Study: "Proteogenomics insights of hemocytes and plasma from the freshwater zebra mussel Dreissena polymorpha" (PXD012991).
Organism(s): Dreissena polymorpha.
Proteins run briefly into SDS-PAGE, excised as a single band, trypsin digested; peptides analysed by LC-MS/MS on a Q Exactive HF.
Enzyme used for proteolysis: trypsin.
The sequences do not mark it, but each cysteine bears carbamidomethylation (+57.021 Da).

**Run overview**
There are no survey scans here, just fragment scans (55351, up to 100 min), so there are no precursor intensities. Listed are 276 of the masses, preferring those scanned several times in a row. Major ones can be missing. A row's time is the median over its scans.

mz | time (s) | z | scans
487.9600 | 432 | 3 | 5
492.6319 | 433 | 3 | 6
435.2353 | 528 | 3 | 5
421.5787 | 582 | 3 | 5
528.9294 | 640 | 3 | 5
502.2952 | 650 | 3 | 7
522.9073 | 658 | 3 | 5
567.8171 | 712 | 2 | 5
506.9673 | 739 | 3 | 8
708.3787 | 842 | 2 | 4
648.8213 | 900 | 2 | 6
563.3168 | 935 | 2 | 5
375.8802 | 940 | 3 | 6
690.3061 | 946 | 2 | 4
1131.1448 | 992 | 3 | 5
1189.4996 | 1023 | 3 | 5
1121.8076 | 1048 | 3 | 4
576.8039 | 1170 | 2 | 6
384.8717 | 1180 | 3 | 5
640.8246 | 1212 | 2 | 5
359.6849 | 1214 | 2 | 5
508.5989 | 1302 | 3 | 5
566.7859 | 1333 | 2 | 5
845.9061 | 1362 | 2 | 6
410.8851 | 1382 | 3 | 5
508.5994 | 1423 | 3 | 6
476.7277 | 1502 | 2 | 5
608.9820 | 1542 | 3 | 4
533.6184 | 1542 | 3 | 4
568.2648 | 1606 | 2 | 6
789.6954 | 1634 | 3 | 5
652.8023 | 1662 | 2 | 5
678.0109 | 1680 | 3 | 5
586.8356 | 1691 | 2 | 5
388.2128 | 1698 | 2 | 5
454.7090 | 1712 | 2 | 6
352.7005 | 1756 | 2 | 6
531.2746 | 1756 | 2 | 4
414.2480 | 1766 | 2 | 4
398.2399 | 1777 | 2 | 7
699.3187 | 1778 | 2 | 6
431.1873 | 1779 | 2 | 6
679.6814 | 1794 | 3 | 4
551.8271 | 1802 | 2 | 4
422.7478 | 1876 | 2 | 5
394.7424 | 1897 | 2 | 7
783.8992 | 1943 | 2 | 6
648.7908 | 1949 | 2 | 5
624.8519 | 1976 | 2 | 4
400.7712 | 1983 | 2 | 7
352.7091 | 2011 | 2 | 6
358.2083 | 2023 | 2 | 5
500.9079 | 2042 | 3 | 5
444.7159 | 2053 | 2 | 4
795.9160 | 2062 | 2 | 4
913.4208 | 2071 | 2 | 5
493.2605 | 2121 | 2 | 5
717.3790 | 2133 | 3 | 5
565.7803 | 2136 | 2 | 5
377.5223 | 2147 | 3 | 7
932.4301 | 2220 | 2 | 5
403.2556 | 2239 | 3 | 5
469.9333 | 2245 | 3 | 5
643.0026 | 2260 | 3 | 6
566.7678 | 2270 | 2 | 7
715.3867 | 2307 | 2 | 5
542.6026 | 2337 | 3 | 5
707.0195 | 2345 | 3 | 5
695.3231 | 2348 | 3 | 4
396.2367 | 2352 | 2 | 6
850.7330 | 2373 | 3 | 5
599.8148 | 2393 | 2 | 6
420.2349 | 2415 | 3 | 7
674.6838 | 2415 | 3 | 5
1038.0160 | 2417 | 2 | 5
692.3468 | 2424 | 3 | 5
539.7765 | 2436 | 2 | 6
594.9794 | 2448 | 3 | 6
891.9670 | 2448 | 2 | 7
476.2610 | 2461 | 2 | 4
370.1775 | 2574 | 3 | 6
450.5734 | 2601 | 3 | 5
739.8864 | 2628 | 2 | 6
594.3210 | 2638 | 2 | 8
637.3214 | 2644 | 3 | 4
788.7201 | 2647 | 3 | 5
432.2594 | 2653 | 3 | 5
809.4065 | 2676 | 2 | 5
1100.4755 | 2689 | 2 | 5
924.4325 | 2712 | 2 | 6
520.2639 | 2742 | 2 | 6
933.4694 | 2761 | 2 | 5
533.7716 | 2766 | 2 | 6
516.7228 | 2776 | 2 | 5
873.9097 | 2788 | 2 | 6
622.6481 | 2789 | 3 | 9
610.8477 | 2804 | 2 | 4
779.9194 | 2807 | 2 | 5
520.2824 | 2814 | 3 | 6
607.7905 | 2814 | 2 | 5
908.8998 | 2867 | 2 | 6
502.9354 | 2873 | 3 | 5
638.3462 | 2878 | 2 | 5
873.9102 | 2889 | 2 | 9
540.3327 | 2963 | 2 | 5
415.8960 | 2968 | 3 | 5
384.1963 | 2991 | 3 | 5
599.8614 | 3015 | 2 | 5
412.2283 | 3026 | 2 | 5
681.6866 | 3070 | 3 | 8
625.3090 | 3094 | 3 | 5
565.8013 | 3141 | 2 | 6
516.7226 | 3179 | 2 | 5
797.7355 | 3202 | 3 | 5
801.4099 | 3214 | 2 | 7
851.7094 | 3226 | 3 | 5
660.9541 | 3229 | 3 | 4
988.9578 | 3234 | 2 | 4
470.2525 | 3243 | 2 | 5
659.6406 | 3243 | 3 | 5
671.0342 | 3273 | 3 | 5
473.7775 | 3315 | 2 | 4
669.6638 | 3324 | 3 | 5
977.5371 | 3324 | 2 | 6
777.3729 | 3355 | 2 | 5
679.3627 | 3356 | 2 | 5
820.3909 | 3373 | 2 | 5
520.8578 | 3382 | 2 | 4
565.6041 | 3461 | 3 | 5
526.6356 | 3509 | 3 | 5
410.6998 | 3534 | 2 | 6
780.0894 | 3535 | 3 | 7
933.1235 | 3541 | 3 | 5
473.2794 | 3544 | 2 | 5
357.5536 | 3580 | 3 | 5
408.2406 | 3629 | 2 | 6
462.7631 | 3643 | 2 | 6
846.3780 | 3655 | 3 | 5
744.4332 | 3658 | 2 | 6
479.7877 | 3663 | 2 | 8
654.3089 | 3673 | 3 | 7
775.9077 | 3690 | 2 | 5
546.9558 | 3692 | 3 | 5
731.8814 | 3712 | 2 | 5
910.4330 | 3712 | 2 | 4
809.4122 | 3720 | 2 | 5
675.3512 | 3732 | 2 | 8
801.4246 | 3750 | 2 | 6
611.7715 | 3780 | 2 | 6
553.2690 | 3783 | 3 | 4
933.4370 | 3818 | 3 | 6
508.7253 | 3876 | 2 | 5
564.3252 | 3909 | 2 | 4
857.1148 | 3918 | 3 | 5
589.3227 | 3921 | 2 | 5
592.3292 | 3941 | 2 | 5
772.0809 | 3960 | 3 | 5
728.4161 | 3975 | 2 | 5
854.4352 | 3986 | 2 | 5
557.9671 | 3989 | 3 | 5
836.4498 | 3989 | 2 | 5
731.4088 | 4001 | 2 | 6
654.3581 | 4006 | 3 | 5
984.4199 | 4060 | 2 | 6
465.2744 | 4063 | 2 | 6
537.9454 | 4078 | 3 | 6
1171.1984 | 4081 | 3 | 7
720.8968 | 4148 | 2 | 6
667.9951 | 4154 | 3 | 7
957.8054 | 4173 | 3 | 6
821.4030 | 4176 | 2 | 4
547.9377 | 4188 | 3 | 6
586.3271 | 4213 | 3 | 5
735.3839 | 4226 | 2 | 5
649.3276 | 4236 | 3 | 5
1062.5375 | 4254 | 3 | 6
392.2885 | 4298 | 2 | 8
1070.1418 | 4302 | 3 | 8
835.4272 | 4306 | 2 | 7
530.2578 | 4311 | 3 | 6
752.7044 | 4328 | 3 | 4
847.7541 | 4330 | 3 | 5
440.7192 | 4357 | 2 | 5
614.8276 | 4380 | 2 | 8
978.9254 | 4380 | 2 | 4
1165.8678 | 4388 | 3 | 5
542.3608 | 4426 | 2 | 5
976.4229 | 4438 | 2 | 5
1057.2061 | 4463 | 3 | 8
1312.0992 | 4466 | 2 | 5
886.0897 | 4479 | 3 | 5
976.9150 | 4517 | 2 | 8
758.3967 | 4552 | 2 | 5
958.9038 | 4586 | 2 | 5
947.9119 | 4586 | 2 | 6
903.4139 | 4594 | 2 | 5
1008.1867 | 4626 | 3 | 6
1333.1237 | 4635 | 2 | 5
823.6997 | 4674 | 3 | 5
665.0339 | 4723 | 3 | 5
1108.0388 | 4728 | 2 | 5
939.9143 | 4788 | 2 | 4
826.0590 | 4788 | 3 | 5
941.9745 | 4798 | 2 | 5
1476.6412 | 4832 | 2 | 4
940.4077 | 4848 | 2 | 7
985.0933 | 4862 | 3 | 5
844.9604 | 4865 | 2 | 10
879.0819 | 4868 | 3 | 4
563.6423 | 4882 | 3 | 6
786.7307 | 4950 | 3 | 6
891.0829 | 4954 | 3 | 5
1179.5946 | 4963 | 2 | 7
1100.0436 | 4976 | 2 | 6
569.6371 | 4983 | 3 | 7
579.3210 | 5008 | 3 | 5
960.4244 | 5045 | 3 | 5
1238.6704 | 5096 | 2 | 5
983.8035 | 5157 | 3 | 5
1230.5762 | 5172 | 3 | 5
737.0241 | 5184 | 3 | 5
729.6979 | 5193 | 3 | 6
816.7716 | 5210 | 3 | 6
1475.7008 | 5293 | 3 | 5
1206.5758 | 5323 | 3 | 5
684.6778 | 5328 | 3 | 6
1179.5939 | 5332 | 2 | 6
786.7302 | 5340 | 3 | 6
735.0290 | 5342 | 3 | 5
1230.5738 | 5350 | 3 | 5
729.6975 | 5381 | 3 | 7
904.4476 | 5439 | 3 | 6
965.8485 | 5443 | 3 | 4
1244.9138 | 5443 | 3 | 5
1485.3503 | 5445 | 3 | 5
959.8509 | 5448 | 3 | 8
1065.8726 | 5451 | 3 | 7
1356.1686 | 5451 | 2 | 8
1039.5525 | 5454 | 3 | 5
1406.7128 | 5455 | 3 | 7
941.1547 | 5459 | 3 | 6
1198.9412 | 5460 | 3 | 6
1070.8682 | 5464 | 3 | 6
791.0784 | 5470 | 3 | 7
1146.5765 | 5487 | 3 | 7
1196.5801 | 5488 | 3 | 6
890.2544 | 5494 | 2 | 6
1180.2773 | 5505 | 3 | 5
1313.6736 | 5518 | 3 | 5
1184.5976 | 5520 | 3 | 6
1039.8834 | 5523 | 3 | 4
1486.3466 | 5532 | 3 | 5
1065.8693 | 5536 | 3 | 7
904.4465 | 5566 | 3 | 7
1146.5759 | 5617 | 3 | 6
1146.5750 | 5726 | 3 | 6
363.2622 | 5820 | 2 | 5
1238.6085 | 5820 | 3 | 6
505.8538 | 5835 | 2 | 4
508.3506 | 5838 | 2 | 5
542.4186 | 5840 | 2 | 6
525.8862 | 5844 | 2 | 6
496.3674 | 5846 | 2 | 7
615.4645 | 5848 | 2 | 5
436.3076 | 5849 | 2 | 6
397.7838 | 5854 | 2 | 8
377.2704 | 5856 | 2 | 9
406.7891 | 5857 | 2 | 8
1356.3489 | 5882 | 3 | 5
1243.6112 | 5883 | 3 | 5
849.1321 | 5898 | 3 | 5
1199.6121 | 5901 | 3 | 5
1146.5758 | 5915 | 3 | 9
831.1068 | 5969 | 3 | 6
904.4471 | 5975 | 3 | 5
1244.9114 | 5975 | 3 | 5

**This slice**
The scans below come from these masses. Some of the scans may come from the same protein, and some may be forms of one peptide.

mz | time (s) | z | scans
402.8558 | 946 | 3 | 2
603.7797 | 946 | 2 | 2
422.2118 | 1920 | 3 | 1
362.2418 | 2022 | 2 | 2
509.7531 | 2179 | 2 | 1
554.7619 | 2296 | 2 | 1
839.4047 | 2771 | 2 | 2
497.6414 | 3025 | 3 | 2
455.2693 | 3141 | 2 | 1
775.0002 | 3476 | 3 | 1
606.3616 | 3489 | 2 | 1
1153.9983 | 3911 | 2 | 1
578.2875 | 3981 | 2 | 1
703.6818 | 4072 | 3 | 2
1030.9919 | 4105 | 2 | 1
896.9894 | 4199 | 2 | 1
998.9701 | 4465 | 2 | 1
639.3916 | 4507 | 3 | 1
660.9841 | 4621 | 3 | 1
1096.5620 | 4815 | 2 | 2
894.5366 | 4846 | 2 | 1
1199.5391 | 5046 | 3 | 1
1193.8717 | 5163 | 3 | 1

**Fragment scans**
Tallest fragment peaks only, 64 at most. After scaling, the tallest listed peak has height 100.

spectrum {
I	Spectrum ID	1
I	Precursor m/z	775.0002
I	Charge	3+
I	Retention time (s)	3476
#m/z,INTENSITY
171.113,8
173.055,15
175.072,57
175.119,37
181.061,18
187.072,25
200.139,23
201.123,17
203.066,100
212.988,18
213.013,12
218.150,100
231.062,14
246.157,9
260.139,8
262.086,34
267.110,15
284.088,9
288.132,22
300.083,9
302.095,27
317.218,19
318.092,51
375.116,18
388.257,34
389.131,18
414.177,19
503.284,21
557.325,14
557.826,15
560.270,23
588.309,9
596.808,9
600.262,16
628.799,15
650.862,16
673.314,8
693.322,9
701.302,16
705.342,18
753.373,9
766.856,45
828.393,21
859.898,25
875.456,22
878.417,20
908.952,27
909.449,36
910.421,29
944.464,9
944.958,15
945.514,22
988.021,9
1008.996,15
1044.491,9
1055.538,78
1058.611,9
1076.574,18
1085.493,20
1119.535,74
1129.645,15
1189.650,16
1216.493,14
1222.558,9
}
Peaks accounted for:
internal VA	171.113
internal DG	173.055
a2	175.072
internal GE	187.072
y2-H2O	200.139
y2-NH3	201.123
b2	203.066
y2	218.150
internal DD	231.062
internal TW-CO	260.139
internal EH	267.110
internal TW	288.132
b3-H2O	300.083
y3	317.218
b3	318.092
b4	375.116
y4	388.257
internal ASDD	389.131
internal FEH	414.177
y5	503.284
y11^2+	560.270
y12^2+	628.799
y13^2+	693.322
y7	705.342
y14^2+	766.856
y15^2+	859.898
y9	875.456
y16-CH4SO^2+	878.417
y16^2+	910.421
y11-CH4SO	1055.538
y11	1119.535
Best candidate: SDDGETWFEHPM(ox)VASDDAVAK, 99%

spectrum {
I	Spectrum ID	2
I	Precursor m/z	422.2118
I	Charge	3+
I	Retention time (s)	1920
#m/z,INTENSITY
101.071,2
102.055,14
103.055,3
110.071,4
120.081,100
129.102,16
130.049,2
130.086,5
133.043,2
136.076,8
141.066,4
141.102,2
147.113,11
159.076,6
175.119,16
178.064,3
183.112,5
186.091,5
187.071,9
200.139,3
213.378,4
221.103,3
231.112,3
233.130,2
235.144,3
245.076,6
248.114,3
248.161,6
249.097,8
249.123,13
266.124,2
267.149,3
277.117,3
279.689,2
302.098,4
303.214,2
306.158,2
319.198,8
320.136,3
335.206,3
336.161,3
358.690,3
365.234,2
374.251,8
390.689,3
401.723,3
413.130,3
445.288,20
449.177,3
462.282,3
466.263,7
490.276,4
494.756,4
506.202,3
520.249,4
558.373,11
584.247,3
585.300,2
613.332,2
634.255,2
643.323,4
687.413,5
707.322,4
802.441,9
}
Peaks accounted for:
imm(E)	102.055
imm(F)	120.081
internal EG-CO	159.076
y1	175.119
internal EG	187.071
internal AK	200.139
internal ED	245.076
a2	249.123
b2	277.117
y5^2+	279.689
internal GED	302.098
y2	303.214
y6-H2O^2+	335.206
y3	374.251
y7^2+	401.723
y4	445.288
y9^2+	494.756
y5	558.373
y6	687.413
y7	802.441
Best candidate: FEGEDELAAKR, 99%

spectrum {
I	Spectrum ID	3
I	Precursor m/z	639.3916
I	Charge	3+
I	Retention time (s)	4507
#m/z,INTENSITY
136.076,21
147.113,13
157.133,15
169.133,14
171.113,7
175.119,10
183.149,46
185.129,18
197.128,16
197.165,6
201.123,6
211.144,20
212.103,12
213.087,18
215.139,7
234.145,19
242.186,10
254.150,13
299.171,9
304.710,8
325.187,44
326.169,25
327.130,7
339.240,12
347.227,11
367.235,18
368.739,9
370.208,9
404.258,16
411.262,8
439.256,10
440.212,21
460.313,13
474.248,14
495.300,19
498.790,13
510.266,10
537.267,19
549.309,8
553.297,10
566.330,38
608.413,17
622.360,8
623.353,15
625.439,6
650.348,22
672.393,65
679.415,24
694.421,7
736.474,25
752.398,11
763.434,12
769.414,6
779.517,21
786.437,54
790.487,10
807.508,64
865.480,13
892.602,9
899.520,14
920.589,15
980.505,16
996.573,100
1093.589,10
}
Peaks accounted for:
y1	147.113
internal AL-CO	157.133
internal PV-CO	169.133
internal GL	171.113
internal AL	185.129
internal PV	197.128
internal IS	201.123
b4-NH3^2+	211.144
internal NP	212.103
internal PD	213.087
y2	234.145
b2	242.186
internal PVG	254.150
internal GLQ	299.171
b6^2+	304.710
internal PIN	325.187
internal PDI	326.169
internal NPD	327.130
b3	339.240
y3	347.227
internal IPVG	367.235
b7^2+	368.739
internal GLQA	370.208
b8^2+	404.258
internal PDII	439.256
internal INPD	440.212
y4	460.313
y9^2+	498.790
internal PINPD	537.267
internal PVGLQA	566.330
b6	608.413
internal PINPDI	650.348
y6	672.393
b7	736.474
y7-NH3	769.414
a8	779.517
y7	786.437
b8-NH3	790.487
b8	807.508
a9	892.602
y8	899.520
b9	920.589
y9	996.573
Best candidate: KIPVGLQALPINPDIISK, 99%

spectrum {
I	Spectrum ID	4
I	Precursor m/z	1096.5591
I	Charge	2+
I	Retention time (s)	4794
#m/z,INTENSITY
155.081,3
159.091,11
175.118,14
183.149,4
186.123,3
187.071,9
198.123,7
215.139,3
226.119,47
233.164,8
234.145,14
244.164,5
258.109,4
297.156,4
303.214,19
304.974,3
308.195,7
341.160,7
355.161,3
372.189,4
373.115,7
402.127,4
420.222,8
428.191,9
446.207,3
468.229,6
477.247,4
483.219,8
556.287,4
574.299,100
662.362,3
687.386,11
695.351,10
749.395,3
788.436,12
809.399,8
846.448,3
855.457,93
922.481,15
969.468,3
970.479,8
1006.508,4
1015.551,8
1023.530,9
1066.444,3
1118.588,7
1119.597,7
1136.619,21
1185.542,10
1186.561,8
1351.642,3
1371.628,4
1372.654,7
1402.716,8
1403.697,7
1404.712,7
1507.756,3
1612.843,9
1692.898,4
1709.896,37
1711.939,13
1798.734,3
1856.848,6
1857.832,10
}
Peaks accounted for:
internal PG	155.081
imm(W)	159.091
b2	187.071
internal PQ-CO	198.123
internal IT	215.139
internal PQ	226.119
y2	234.145
b3	258.109
internal APQ	297.156
internal PPI	308.195
internal PGW	341.160
b4	355.161
y3	420.222
internal PGWS	428.191
internal PPIC	468.229
y4	477.247
b5	483.219
y5-H2O	556.287
y5	574.299
y6	687.386
internal PPICNL	695.351
y13-H2O^2+	749.395
y7	788.436
y15-H2O^2+	846.448
y15^2+	855.457
y9	1015.551
y12	1402.716
b13	1404.712
y14	1612.843
y15-NH3	1692.898
y15	1709.896
Best candidate: GEAPQPPICNLNITLPGWSK, 99%

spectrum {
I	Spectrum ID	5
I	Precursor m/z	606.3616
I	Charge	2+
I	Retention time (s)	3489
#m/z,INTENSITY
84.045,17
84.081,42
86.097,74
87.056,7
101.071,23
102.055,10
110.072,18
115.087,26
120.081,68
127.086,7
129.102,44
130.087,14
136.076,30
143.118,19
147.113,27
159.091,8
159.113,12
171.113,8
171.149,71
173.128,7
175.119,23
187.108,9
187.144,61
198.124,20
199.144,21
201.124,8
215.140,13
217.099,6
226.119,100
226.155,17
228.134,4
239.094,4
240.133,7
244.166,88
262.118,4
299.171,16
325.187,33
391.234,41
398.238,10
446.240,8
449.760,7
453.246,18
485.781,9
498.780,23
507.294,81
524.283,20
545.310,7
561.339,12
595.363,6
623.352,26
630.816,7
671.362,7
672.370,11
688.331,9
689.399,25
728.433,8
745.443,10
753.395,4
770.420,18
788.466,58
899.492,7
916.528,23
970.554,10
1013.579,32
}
Peaks accounted for:
imm(Q-NH3)	84.045
imm(K-NH3)	84.081
imm(Q)	101.071
imm(F)	120.081
y1-H2O	129.102
y1-NH3	130.087
internal AV-CO	143.118
y1	147.113
internal AV	171.113
a2	171.149
internal PQ-CO	198.124
b2	199.144
internal PQ	226.119
y2-H2O	226.155
internal QV	228.134
y2	244.166
internal VQA	299.171
internal VPQ	325.187
y3	391.234
internal VQAV	398.238
internal QAVF	446.240
internal PQVQ	453.246
y9-NH3^2+	498.780
y9^2+	507.294
internal PQVQA	524.283
y5	561.339
internal PQVQAV	623.352
y6-NH3	672.370
y6	689.399
y7	788.466
y8-NH3	899.492
y8	916.528
y9	1013.579
Best candidate: VVPQVQAVFPK, 99%

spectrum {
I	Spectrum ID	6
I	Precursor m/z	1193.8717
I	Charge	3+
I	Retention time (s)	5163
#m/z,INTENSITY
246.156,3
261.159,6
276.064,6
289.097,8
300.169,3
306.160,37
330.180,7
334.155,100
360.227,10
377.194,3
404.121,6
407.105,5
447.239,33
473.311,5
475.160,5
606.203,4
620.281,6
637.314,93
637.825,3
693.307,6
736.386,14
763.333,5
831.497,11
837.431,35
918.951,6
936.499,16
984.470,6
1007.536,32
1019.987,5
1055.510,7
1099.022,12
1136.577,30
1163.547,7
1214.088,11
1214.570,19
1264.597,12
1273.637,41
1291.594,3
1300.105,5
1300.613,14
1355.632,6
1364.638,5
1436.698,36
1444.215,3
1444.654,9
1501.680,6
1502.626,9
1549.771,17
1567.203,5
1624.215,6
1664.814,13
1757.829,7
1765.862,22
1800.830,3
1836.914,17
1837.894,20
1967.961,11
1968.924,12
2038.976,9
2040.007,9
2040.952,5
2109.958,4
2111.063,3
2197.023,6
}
Peaks accounted for:
y2	246.156
internal DC	276.064
internal CQ	289.097
internal WL	300.169
a2	306.160
b2	334.155
y3	377.194
internal DCQ	404.121
internal MDC	407.105
b3	447.239
internal DCQA	475.160
y5-NH3	620.281
y5	637.314
b5	693.307
y6	736.386
y7	837.431
y16^2+	918.951
y8	936.499
y17^2+	984.470
y9	1007.536
y18^2+	1019.987
y19^2+	1055.510
y20^2+	1099.022
y10	1136.577
y21^2+	1163.547
y23^2+	1264.597
y11	1273.637
y24-NH3^2+	1291.594
y24^2+	1300.105
y25-NH3^2+	1355.632
y12	1436.698
y27^2+	1501.680
y13	1549.771
y28^2+	1567.203
y14	1664.814
y15	1765.862
y16	1836.914
y18	2038.976
y20	2197.023
Best candidate: FWLMDCQATTESAAMATDIYHEAVTVPYMAR, 99%

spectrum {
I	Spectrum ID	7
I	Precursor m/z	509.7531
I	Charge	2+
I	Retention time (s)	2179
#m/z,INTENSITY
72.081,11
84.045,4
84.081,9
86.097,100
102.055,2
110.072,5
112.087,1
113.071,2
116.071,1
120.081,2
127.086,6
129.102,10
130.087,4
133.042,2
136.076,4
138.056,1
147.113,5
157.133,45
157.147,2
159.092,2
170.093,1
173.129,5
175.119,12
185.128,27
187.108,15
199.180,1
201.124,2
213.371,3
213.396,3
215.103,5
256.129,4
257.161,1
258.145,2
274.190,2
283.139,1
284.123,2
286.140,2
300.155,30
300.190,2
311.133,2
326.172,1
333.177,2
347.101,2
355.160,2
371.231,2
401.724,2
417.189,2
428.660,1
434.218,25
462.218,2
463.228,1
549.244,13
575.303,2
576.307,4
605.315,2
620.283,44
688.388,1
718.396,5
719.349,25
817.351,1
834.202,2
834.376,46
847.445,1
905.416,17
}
Peaks accounted for:
imm(V)	72.081
imm(L/I)	86.097
imm(R-NH3)	112.087
imm(C(cam))	133.042
a2	157.133
y1	175.119
b2	185.128
internal DV-CO	187.108
internal DV	215.103
y2-NH3	257.161
y2	274.190
internal ADV	286.140
b3	300.155
internal ADC	347.101
y3-NH3	417.189
y3	434.218
y4	549.244
y5	620.283
y6	719.349
y7-NH3	817.351
y7	834.376
y8	905.416
Best candidate: LADVADCVR, 99%

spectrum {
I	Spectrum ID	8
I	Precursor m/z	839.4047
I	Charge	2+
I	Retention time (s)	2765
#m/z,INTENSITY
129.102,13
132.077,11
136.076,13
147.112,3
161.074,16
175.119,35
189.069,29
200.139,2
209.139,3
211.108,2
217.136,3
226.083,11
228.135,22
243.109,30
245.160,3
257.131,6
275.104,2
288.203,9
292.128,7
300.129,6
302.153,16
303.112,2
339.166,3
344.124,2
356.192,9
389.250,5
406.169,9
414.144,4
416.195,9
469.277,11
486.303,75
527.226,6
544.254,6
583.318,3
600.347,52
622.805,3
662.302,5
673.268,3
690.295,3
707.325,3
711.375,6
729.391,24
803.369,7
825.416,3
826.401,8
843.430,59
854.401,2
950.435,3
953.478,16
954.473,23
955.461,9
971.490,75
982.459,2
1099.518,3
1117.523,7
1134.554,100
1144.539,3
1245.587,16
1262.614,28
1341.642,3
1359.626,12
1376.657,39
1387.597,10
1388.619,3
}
Peaks accounted for:
imm(Y)	136.076
a2	161.074
y1	175.119
b2	189.069
internal IN-CO	200.139
internal IN	228.135
internal NQ	243.109
y2	288.203
internal QY	292.128
b3	302.153
internal INQ	356.192
y3	389.250
internal NQY	406.169
b4	416.195
y4-NH3	469.277
y4	486.303
b5-NH3	527.226
b5	544.254
y5-NH3	583.318
y5	600.347
y10-H2O^2+	622.805
b6-NH3	690.295
b6	707.325
y6-H2O	711.375
y6	729.391
y7-H2O	825.416
y7-NH3	826.401
y7	843.430
y8-H2O	953.478
y8-NH3	954.473
y8	971.490
y9-NH3	1117.523
y9	1134.554
y10-NH3	1245.587
y10	1262.614
y11-NH3	1359.626
y11	1376.657
Best candidate: GMINQYQNENPTLR, 99%

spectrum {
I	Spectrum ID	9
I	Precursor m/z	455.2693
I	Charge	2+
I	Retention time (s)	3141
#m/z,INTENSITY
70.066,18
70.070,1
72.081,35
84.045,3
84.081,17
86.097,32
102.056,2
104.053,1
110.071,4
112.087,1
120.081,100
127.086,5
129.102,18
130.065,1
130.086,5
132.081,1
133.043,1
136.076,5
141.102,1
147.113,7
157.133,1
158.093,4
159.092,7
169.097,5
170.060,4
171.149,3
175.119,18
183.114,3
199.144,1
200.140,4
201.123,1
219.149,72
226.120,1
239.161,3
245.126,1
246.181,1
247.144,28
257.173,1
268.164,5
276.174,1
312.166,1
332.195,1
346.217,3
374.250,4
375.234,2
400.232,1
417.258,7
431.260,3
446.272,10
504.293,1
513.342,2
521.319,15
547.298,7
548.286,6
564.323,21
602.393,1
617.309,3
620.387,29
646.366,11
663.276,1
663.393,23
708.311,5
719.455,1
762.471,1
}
Peaks accounted for:
imm(V)	72.081
imm(R-NH3)	112.087
imm(F)	120.081
y1-NH3	158.093
internal VV-CO	171.149
y1	175.119
internal VV	199.144
a2	219.149
b2	247.144
y5^2+	332.195
b3	346.217
y3-NH3	400.232
y3	417.258
precursor-H2O^2+	446.272
y4-NH3	547.298
b5	564.323
y5-NH3	646.366
y5	663.393
y6	762.471
Best candidate: FVVFAK(carb)R, 90%

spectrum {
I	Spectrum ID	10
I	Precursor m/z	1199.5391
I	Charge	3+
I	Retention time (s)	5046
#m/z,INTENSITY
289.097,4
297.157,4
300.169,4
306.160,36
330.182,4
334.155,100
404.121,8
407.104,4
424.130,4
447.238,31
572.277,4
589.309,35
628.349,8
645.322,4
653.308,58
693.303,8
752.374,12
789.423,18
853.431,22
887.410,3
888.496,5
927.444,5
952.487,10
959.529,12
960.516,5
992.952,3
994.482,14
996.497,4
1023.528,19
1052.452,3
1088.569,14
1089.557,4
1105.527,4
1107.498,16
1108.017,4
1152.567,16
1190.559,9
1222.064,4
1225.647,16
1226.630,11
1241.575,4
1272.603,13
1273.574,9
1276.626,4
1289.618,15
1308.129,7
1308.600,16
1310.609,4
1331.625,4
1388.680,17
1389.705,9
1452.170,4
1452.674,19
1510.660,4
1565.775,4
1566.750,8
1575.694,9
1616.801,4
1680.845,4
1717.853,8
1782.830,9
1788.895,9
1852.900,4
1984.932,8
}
Peaks accounted for:
internal CQ	289.097
internal WL	300.169
a2	306.160
b2	334.155
internal DCQ	404.121
internal MDC	407.104
b3	447.238
y5-CH4SO	589.309
y11^2+	645.322
y5	653.308
b5	693.303
y6	752.374
y7-CH4SO	789.423
y7	853.431
y8-CH4SO	888.496
y8	952.487
y9-CH4SO	959.529
y9	1023.528
b8	1052.452
y10-CH4SO	1088.569
y10	1152.567
y22^2+	1222.064
y23^2+	1272.603
y11	1289.618
y24^2+	1308.129
y26^2+	1452.170
y12	1452.674
y13	1565.775
y14-CH4SO	1616.801
y15-CH4SO	1717.853
y16-CH4SO	1788.895
y16	1852.900
Best candidate: FWLMDCQATTESAAMATDIYHEAVTVPYM(ox)AR as its M+1 isotope, 95%

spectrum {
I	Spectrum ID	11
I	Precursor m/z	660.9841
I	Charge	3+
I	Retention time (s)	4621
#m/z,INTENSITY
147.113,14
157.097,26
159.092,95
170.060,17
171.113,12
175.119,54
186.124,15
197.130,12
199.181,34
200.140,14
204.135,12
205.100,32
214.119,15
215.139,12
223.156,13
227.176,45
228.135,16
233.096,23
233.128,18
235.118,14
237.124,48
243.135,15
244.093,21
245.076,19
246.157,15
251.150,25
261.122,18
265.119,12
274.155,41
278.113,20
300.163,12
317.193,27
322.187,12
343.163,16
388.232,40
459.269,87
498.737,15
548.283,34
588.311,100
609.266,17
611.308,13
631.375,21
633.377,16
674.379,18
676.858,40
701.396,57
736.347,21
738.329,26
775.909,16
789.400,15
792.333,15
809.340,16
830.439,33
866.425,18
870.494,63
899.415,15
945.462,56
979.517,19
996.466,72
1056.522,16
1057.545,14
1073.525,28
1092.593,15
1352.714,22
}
Peaks accounted for:
y1	175.119
a2	205.100
internal AAA	214.119
b2	233.096
y2	246.157
y3	317.193
internal NVE	343.163
y4	388.232
y5	459.269
y6	588.311
b5	609.266
y7	701.396
y8	830.439
y9	945.462
y10	1073.525
Best candidate: TMYNVEAVQDELEAAAAR, 99%

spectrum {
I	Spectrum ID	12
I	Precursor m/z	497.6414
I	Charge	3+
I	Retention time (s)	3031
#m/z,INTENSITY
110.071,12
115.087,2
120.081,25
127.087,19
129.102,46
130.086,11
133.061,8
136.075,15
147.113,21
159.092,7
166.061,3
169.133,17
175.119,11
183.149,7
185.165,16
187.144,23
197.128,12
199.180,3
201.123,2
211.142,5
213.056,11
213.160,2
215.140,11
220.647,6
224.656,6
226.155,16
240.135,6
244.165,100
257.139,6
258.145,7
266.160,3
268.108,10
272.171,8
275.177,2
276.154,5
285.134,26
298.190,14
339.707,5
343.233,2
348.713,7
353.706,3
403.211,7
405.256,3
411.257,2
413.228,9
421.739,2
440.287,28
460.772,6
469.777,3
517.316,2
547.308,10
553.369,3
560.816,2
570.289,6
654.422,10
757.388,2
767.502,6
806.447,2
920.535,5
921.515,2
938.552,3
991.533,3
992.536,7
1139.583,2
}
Peaks accounted for:
imm(H)	110.071
imm(F)	120.081
y1-H2O	129.102
y1-NH3	130.086
y1	147.113
internal PV-CO	169.133
internal PI-CO	183.149
internal IT-CO	187.144
internal PV	197.128
internal PI	211.142
internal IT	215.140
y4^2+	220.647
y2-H2O	226.155
y2	244.165
a2	257.139
internal HK	266.160
b2	285.134
y3	343.233
b6-H2O^2+	353.706
internal TIPV	411.257
b3	413.228
y4	440.287
b8-H2O^2+	460.772
b8^2+	469.777
b9-H2O^2+	517.316
y5	553.369
y6	654.422
y7	767.502
b8-H2O	920.535
b8-NH3	921.515
b8	938.552
Best candidate: FHKPITLTIPVPK, 99%

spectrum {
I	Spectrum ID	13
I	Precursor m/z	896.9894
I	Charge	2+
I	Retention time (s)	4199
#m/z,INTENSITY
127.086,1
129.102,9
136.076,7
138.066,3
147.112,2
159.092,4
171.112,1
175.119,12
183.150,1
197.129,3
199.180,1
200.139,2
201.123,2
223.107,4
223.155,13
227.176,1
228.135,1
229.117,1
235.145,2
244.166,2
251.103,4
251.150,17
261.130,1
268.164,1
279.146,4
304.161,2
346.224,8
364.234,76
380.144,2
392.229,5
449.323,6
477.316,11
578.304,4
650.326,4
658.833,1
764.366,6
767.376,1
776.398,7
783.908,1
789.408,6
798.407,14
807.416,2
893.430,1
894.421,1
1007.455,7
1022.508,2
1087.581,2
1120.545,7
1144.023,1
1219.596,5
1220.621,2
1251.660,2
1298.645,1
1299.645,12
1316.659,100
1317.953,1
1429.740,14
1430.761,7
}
Peaks accounted for:
y1	175.119
internal PV	197.129
a2	199.180
internal LN-CO	200.139
internal LH-CO	223.155
b2	227.176
internal LN	228.135
internal LH	251.150
b3-H2O	346.224
b3	364.234
a4	449.323
b4	477.316
y5	578.304
y12-NH3^2+	650.326
y12^2+	658.833
y7	764.366
y14^2+	783.908
y9	1007.455
y10	1120.545
y11	1219.596
y12-H2O	1298.645
y12-NH3	1299.645
y12	1316.659
y13	1429.740
Best candidate: LLHLPVLNEGEAFANR, 99%

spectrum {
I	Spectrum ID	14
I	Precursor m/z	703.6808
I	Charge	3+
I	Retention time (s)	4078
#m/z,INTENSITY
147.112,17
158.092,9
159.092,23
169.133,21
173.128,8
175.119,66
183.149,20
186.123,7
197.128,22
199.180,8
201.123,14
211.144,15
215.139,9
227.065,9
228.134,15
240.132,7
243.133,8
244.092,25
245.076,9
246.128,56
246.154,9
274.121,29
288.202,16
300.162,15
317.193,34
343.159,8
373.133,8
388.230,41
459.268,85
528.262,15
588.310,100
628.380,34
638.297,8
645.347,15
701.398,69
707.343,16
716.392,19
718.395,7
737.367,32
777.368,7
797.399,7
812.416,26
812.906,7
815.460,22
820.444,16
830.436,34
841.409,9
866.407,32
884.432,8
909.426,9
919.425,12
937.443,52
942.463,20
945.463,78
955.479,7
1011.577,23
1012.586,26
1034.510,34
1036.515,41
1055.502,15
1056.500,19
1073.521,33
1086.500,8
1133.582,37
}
Against scan 11, the neutral mass is about 128.09 Da heavier. Recurring here: that scan's y3, y4, y5, y6, y7, y8, y9 and y10. Moved by the same mass: that scan's b5 to 737.367 (b6 here).
Peaks accounted for:
y1-NH3	158.092
y1	175.119
internal EL-CO	215.139
internal DE-H2O	227.065
internal VQ	228.134
internal EL	243.133
internal QD	244.092
internal DE	245.076
y2	246.154
y3	317.193
internal NVE	343.159
internal QDE	373.133
y4	388.230
y5	459.268
y10-H2O^2+	528.262
y6	588.310
b5	638.297
y7	701.398
b6	737.367
y8	830.436
b7	866.407
b8	937.443
y9	945.463
b9	1036.515
y10-H2O	1055.502
y10-NH3	1056.500
y10	1073.521
Best candidate: KTMYNVEAVQDELEAAAAR, 99%

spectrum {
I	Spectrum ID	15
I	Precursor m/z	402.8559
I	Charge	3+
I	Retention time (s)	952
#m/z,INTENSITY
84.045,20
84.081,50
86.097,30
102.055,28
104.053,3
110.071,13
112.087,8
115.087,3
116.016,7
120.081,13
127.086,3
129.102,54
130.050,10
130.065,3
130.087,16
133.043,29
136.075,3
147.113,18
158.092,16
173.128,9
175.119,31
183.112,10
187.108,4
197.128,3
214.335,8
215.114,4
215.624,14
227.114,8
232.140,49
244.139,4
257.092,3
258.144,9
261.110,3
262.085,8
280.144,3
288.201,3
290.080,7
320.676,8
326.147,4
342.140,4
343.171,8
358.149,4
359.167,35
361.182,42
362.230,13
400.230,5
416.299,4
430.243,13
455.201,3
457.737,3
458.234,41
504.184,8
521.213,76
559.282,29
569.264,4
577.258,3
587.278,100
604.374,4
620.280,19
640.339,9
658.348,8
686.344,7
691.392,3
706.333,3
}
Peaks accounted for:
imm(E-H2O)	84.045
imm(E)	102.055
imm(R-NH3)	112.087
imm(C(cam))	133.043
y1-NH3	158.092
y1	175.119
y2-NH3	215.114
b2-NH3	227.114
y2	232.140
b2	244.139
y4^2+	261.110
internal CE-CO	262.085
internal CE	290.080
b3-NH3	342.140
y3-H2O	343.171
b3	359.167
y3	361.182
a4	430.243
b4	458.234
y4-NH3	504.184
y4	521.213
a5	559.282
b5-H2O	569.264
b5	587.278
y5	620.280
a6	658.348
b6	686.344
Best candidate: SRDVEVCEGR, 99%

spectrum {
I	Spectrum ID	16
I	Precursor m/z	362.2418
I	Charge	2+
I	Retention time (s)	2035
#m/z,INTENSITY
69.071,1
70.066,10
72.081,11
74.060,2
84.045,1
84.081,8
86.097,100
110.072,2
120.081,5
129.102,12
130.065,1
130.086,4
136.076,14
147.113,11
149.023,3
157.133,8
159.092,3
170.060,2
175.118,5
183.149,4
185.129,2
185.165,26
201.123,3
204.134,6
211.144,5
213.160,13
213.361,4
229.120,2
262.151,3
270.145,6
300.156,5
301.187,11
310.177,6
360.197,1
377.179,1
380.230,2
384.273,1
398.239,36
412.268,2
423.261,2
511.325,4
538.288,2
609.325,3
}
Peaks accounted for:
imm(P)	70.066
imm(V)	72.081
imm(K-NH3)	84.081
imm(L/I)	86.097
y1-H2O	129.102
y1-NH3	130.086
y1	147.113
internal IP-CO	183.149
a2	185.165
y2	204.134
internal IP	211.144
b2	213.160
y3	301.187
y4-H2O	380.230
y4	398.239
y5	511.325
Best candidate: IVIPPGK, 85% or anything else, 15%

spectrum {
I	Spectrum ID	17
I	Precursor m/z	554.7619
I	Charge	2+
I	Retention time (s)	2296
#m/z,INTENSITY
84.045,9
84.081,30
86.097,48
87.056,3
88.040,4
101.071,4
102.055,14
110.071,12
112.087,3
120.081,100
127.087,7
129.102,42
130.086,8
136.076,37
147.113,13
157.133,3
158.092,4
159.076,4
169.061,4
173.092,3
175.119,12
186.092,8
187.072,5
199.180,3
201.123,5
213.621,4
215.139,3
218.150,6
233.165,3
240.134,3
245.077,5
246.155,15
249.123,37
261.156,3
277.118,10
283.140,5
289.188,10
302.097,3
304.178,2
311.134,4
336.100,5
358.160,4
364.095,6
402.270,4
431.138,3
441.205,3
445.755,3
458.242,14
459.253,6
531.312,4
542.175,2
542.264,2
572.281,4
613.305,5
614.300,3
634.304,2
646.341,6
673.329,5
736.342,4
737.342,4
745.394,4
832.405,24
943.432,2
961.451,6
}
Relative to scan 2, the neutral mass is about 156.10 Da lighter. The peaks in common include scan 2's b2. Moved by the same mass: that scan's y2 to 147.113 (y1 here), y3 to 218.150 (y2 here), y4 to 289.188 (y3 here), y5 to 402.270 (y4 here), y6 to 531.312 (y5 here).
Peaks accounted for:
imm(E-H2O)	84.045
imm(K-NH3)	84.081
imm(L/I)	86.097
imm(D)	88.040
imm(E)	102.055
imm(F)	120.081
y1-H2O	129.102
y1-NH3	130.086
y1	147.113
internal EG-CO	159.076
internal EG-H2O	169.061
internal EG	187.072
y2-NH3	201.123
y2	218.150
internal ED	245.077
a2	249.123
b2	277.118
y3	289.188
internal GED	302.097
internal DEL	358.160
y4	402.270
internal EGED	431.138
y5	531.312
y6	646.341
y8	832.405
y9-H2O	943.432
y9	961.451
Best candidate: FEGEDELAAK, 99%

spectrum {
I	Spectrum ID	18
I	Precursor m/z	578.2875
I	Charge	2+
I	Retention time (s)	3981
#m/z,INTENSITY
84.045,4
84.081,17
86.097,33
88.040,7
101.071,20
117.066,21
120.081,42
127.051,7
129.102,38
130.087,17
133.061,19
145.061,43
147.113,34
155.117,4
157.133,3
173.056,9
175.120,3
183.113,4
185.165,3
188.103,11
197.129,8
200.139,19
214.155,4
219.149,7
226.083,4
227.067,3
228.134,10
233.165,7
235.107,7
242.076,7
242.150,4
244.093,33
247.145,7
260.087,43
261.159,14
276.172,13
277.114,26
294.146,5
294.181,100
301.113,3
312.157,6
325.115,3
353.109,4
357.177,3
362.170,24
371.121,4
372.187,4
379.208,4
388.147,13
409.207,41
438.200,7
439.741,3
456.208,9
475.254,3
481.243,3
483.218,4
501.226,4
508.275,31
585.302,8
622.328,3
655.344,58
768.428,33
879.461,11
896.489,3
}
Peaks accounted for:
imm(Q-NH3)	84.045
imm(K-NH3)	84.081
imm(L/I)	86.097
imm(D)	88.040
imm(Q)	101.071
a2	117.066
imm(F)	120.081
b2-H2O	127.051
y1-H2O	129.102
y1-NH3	130.087
b2	145.061
y1	147.113
internal GD	173.056
internal QL-CO	214.155
internal FV-CO	219.149
internal LF-CO	233.165
b3-H2O	242.076
internal QL	242.150
internal DQ	244.093
internal FV	247.145
b3	260.087
internal LF	261.159
y2-H2O	276.172
y2	294.181
internal GDQ	301.113
internal DQL	357.177
internal FVD	362.170
b4-NH3	371.121
b4	388.147
y3	409.207
y7-H2O^2+	439.741
internal LFVD	475.254
b5-H2O	483.218
b5	501.226
y4	508.275
y5	655.344
y6	768.428
y7-NH3	879.461
y7	896.489
Best candidate: SGDQLFVDFK, 99%

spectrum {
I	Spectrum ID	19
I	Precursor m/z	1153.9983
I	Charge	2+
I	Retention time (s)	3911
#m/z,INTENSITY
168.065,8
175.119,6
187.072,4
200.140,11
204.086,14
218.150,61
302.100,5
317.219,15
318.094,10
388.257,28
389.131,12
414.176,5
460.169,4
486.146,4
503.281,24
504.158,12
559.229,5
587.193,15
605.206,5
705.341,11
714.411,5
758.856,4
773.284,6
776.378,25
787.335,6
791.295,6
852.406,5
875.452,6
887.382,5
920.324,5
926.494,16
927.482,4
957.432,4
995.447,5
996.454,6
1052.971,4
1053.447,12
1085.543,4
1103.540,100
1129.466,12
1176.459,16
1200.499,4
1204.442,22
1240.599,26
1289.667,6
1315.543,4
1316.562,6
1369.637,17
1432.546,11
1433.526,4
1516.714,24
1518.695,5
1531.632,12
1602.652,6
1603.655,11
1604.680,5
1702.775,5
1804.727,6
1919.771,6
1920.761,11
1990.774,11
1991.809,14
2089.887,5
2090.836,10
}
Relative to scan 1, the neutral mass is about 16.00 Da lighter. Recurring here: that scan's b3, y2, y3, y4, y5, y7 and y9. Moved by the same mass, divided by the ion's charge: scan 1's y11 to 1103.540, y14^2+ to 758.856.
Peaks accounted for:
internal GE	187.072
y2-H2O	200.140
y2	218.150
internal DGE	302.100
y3	317.219
b3	318.094
y4	388.257
internal ASDD	389.131
internal FEH	414.176
b5-H2O	486.146
y5	503.281
b5	504.158
b6-H2O	587.193
b6	605.206
y7	705.341
y14^2+	758.856
b7-H2O	773.284
y8	776.378
b7	791.295
y9	875.452
b8-H2O	920.324
y18^2+	995.447
y19^2+	1052.971
y11-H2O	1085.543
y11	1103.540
a10	1176.459
b10	1204.442
y12	1240.599
y13	1369.637
b12	1432.546
y14	1516.714
b13	1531.632
b14	1602.652
b14 M+1	1603.655
y15	1702.775
b16	1804.727
b17	1919.771
b17 M+1	1920.761
b18	1990.774
Best candidate: SDDGETWFEHPMVASDDAVAK, 99%

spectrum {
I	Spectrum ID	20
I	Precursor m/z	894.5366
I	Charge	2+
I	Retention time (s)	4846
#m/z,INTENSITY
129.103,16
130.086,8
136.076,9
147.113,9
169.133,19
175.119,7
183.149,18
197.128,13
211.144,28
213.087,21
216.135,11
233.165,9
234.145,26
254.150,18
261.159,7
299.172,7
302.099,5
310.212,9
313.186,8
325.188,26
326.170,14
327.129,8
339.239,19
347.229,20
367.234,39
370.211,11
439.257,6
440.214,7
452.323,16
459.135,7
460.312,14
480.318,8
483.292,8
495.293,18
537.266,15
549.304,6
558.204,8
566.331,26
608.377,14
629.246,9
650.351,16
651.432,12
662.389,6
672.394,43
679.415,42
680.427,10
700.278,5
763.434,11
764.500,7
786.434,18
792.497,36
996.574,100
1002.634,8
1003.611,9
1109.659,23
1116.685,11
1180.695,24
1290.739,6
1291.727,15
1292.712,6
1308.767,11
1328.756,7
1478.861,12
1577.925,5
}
Compared with scan 3, this peptide measures about 128.09 Da lighter. The peaks in common include that scan's y1, y2, y3, y4, y6, y7 and y9. Moved by the same mass: scan 3's b3 to 211.144 (b2 here), b6 to 480.318 (b5 here), b7 to 608.377 (b6 here), b8 to 679.415 (b7 here), b9 to 792.497 (b8 here).
Peaks accounted for:
y1-H2O	129.103
y1-NH3	130.086
y1	147.113
internal PV-CO	169.133
a2	183.149
internal PV	197.128
b2	211.144
internal PD	213.087
y2-H2O	216.135
y2	234.145
internal PVG	254.150
internal GLQ	299.172
b3	310.212
internal LQA	313.186
internal PIN	325.188
internal PDI	326.170
internal NPD	327.129
a4	339.239
y3	347.229
b4	367.234
internal GLQA	370.211
internal PDII	439.257
internal INPD	440.214
a5	452.323
y4	460.312
b5	480.318
internal PVGLQ	495.293
internal PINPD	537.266
internal PVGLQA	566.331
b6	608.377
internal PINPDI	650.351
b7-NH3	662.389
y6	672.394
b7	679.415
a8	764.500
y7	786.434
b8	792.497
y9	996.574
b10	1002.634
y10	1109.659
b11	1116.685
y11	1180.695
y12-H2O	1290.739
y12-NH3	1291.727
b13	1328.756
y14	1478.861
y15	1577.925
Best candidate: IPVGLQALPINPDIISK, 98%

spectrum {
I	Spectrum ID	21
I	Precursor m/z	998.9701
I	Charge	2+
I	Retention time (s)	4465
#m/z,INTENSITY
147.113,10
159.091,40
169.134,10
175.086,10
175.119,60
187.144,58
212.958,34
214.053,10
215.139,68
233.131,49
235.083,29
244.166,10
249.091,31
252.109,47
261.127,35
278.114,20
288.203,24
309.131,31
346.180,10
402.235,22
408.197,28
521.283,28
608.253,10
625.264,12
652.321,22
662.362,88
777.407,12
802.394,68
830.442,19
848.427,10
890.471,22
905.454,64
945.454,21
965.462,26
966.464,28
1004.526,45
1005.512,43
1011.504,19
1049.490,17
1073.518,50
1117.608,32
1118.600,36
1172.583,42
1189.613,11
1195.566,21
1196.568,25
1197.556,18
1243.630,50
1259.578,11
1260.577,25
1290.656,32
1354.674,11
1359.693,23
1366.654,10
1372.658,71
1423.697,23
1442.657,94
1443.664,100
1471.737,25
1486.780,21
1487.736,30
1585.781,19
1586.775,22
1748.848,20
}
Against scan 11, this peptide measures about 16.00 Da heavier. The peaks in common include that scan's y1, y8, y9 and y10. Shifted by that mass: scan 11's b2 to 249.091, b5 to 625.264.
Peaks accounted for:
y1	175.119
b2	249.091
b5	625.264
y8	830.442
y9	945.454
y10	1073.518
y11	1172.583
y12	1243.630
y13-H2O	1354.674
y13	1372.658
y14	1471.737
y15	1585.781
y15 M+1	1586.775
y16	1748.848
Best candidate: TM(ox)YNVEAVQDELEAAAAR, 99%
Probable second peptide in the scan: NHGVIMPDANKENTLNQLVGAAFGAAGQR [z=3] - b2 252.109, b3 309.131, b4 408.197, b5 521.283, b6 652.321, y10 905.454, y11 1004.526, b10 1049.490, y12 1117.608

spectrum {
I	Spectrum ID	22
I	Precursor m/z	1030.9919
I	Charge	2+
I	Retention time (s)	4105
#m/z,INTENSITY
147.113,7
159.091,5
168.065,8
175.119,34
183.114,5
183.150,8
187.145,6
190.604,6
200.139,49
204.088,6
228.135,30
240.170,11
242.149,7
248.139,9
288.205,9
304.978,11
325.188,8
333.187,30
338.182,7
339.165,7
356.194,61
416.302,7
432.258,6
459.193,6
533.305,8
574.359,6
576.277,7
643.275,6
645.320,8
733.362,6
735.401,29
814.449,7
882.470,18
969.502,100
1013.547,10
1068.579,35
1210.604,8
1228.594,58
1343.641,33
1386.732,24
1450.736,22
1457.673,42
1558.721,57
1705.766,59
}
Peaks accounted for:
y1	175.119
a2	200.139
b2	228.135
internal LQ	242.149
y3	333.187
b3-H2O	338.182
b3-NH3	339.165
b3	356.194
y4	432.258
y5	533.305
y7	735.401
y8	882.470
y9	969.502
y10	1068.579
y11	1228.594
y12	1343.641
y13	1457.673
y14	1558.721
Best candidate: NLQFTNDCVSFTTTVSAR, 99%

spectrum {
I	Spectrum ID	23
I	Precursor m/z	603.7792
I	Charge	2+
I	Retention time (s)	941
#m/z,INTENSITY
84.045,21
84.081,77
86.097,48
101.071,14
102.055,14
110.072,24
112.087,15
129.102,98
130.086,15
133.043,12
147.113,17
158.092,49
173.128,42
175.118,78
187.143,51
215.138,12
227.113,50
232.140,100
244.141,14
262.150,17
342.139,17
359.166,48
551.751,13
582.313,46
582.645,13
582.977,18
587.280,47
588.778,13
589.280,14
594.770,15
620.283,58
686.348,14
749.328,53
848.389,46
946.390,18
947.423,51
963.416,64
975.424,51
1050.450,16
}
Same neutral mass as scan 15, in a different charge state and at about the same time. The peaks in common include scan 15's b2, b3, b5, b6, y1, y2 and y5.
Peaks accounted for:
imm(E-H2O)	84.045
imm(E)	102.055
imm(R-NH3)	112.087
imm(C(cam))	133.043
y1-NH3	158.092
y1	175.118
b2-NH3	227.113
y2	232.140
b2	244.141
b3-NH3	342.139
b3	359.166
y9-NH3^2+	551.751
b5	587.280
precursor-H2O^2+	594.770
y5	620.283
b6	686.348
y6	749.328
y7	848.389
y8-NH3	946.390
a8	947.423
y8	963.416
b8	975.424
Best candidate: SRDVEVCEGR, 99%

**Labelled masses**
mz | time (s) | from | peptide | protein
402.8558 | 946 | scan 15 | SRDVEVCEGR | Ankyrin (A0A9D4RI74)
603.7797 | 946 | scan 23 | SRDVEVCEGR | Ankyrin (A0A9D4RI74)
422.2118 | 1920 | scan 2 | FEGEDELAAKR | Ankyrin (A0A9D4RI74)
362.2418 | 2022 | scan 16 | IVIPPGK | Ankyrin (A0A9D4RI74)
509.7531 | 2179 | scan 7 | LADVADCVR | Ankyrin (A0A9D4RI74)
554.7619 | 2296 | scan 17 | FEGEDELAAK | Ankyrin (A0A9D4RI74)
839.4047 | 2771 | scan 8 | GMINQYQNENPTLR | Ankyrin (A0A9D4RI74)
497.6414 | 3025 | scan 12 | FHKPITLTIPVPK | Ankyrin (A0A9D4RI74)
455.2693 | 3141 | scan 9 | FVVFAK(carb)R | Ankyrin (A0A9D4RI74)
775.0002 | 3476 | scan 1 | SDDGETWFEHPM(ox)VASDDAVAK | Ankyrin (A0A9D4RI74)
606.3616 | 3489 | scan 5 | VVPQVQAVFPK | Ankyrin (A0A9D4RI74)
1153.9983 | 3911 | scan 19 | SDDGETWFEHPMVASDDAVAK | Ankyrin (A0A9D4RI74)
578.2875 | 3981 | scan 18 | SGDQLFVDFK | Ankyrin (A0A9D4RI74)
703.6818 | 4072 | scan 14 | KTMYNVEAVQDELEAAAAR | Ankyrin (A0A9D4RI74)
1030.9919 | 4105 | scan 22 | NLQFTNDCVSFTTTVSAR | Ankyrin (A0A9D4RI74)
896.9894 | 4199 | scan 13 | LLHLPVLNEGEAFANR | Ankyrin (A0A9D4RI74)
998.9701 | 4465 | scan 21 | TM(ox)YNVEAVQDELEAAAAR | Ankyrin (A0A9D4RI74)
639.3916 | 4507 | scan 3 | KIPVGLQALPINPDIISK | Ankyrin (A0A9D4RI74)
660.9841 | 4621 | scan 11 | TMYNVEAVQDELEAAAAR | Ankyrin (A0A9D4RI74)
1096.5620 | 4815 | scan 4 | GEAPQPPICNLNITLPGWSK | Ankyrin (A0A9D4RI74)
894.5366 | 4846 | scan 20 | IPVGLQALPINPDIISK | Ankyrin (A0A9D4RI74)
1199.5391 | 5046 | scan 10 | FWLMDCQATTESAAMATDIYHEAVTVPYM(ox)AR as its M+1 isotope | Ankyrin (A0A9D4RI74)
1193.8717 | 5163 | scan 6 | FWLMDCQATTESAAMATDIYHEAVTVPYMAR | Ankyrin (A0A9D4RI74)

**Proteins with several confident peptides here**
- Scans 1, 2, 3, 4, 5, 6, 7, 8, 9, 10, 11, 12, 13, 14, 15, 16, 17, 18, 19, 20, 21, 22 and 23: 19 peptides of Ankyrin (DPMN_032705, A0A9D4RI74). These scans cover residues 31-37, 54-69, 106-126, 144-154, 191-201, 207-224, 245-257, 262-275, 297-352, 386-395, 411-420, 455-474, 514-522 and 588-606 of its 1336 residues.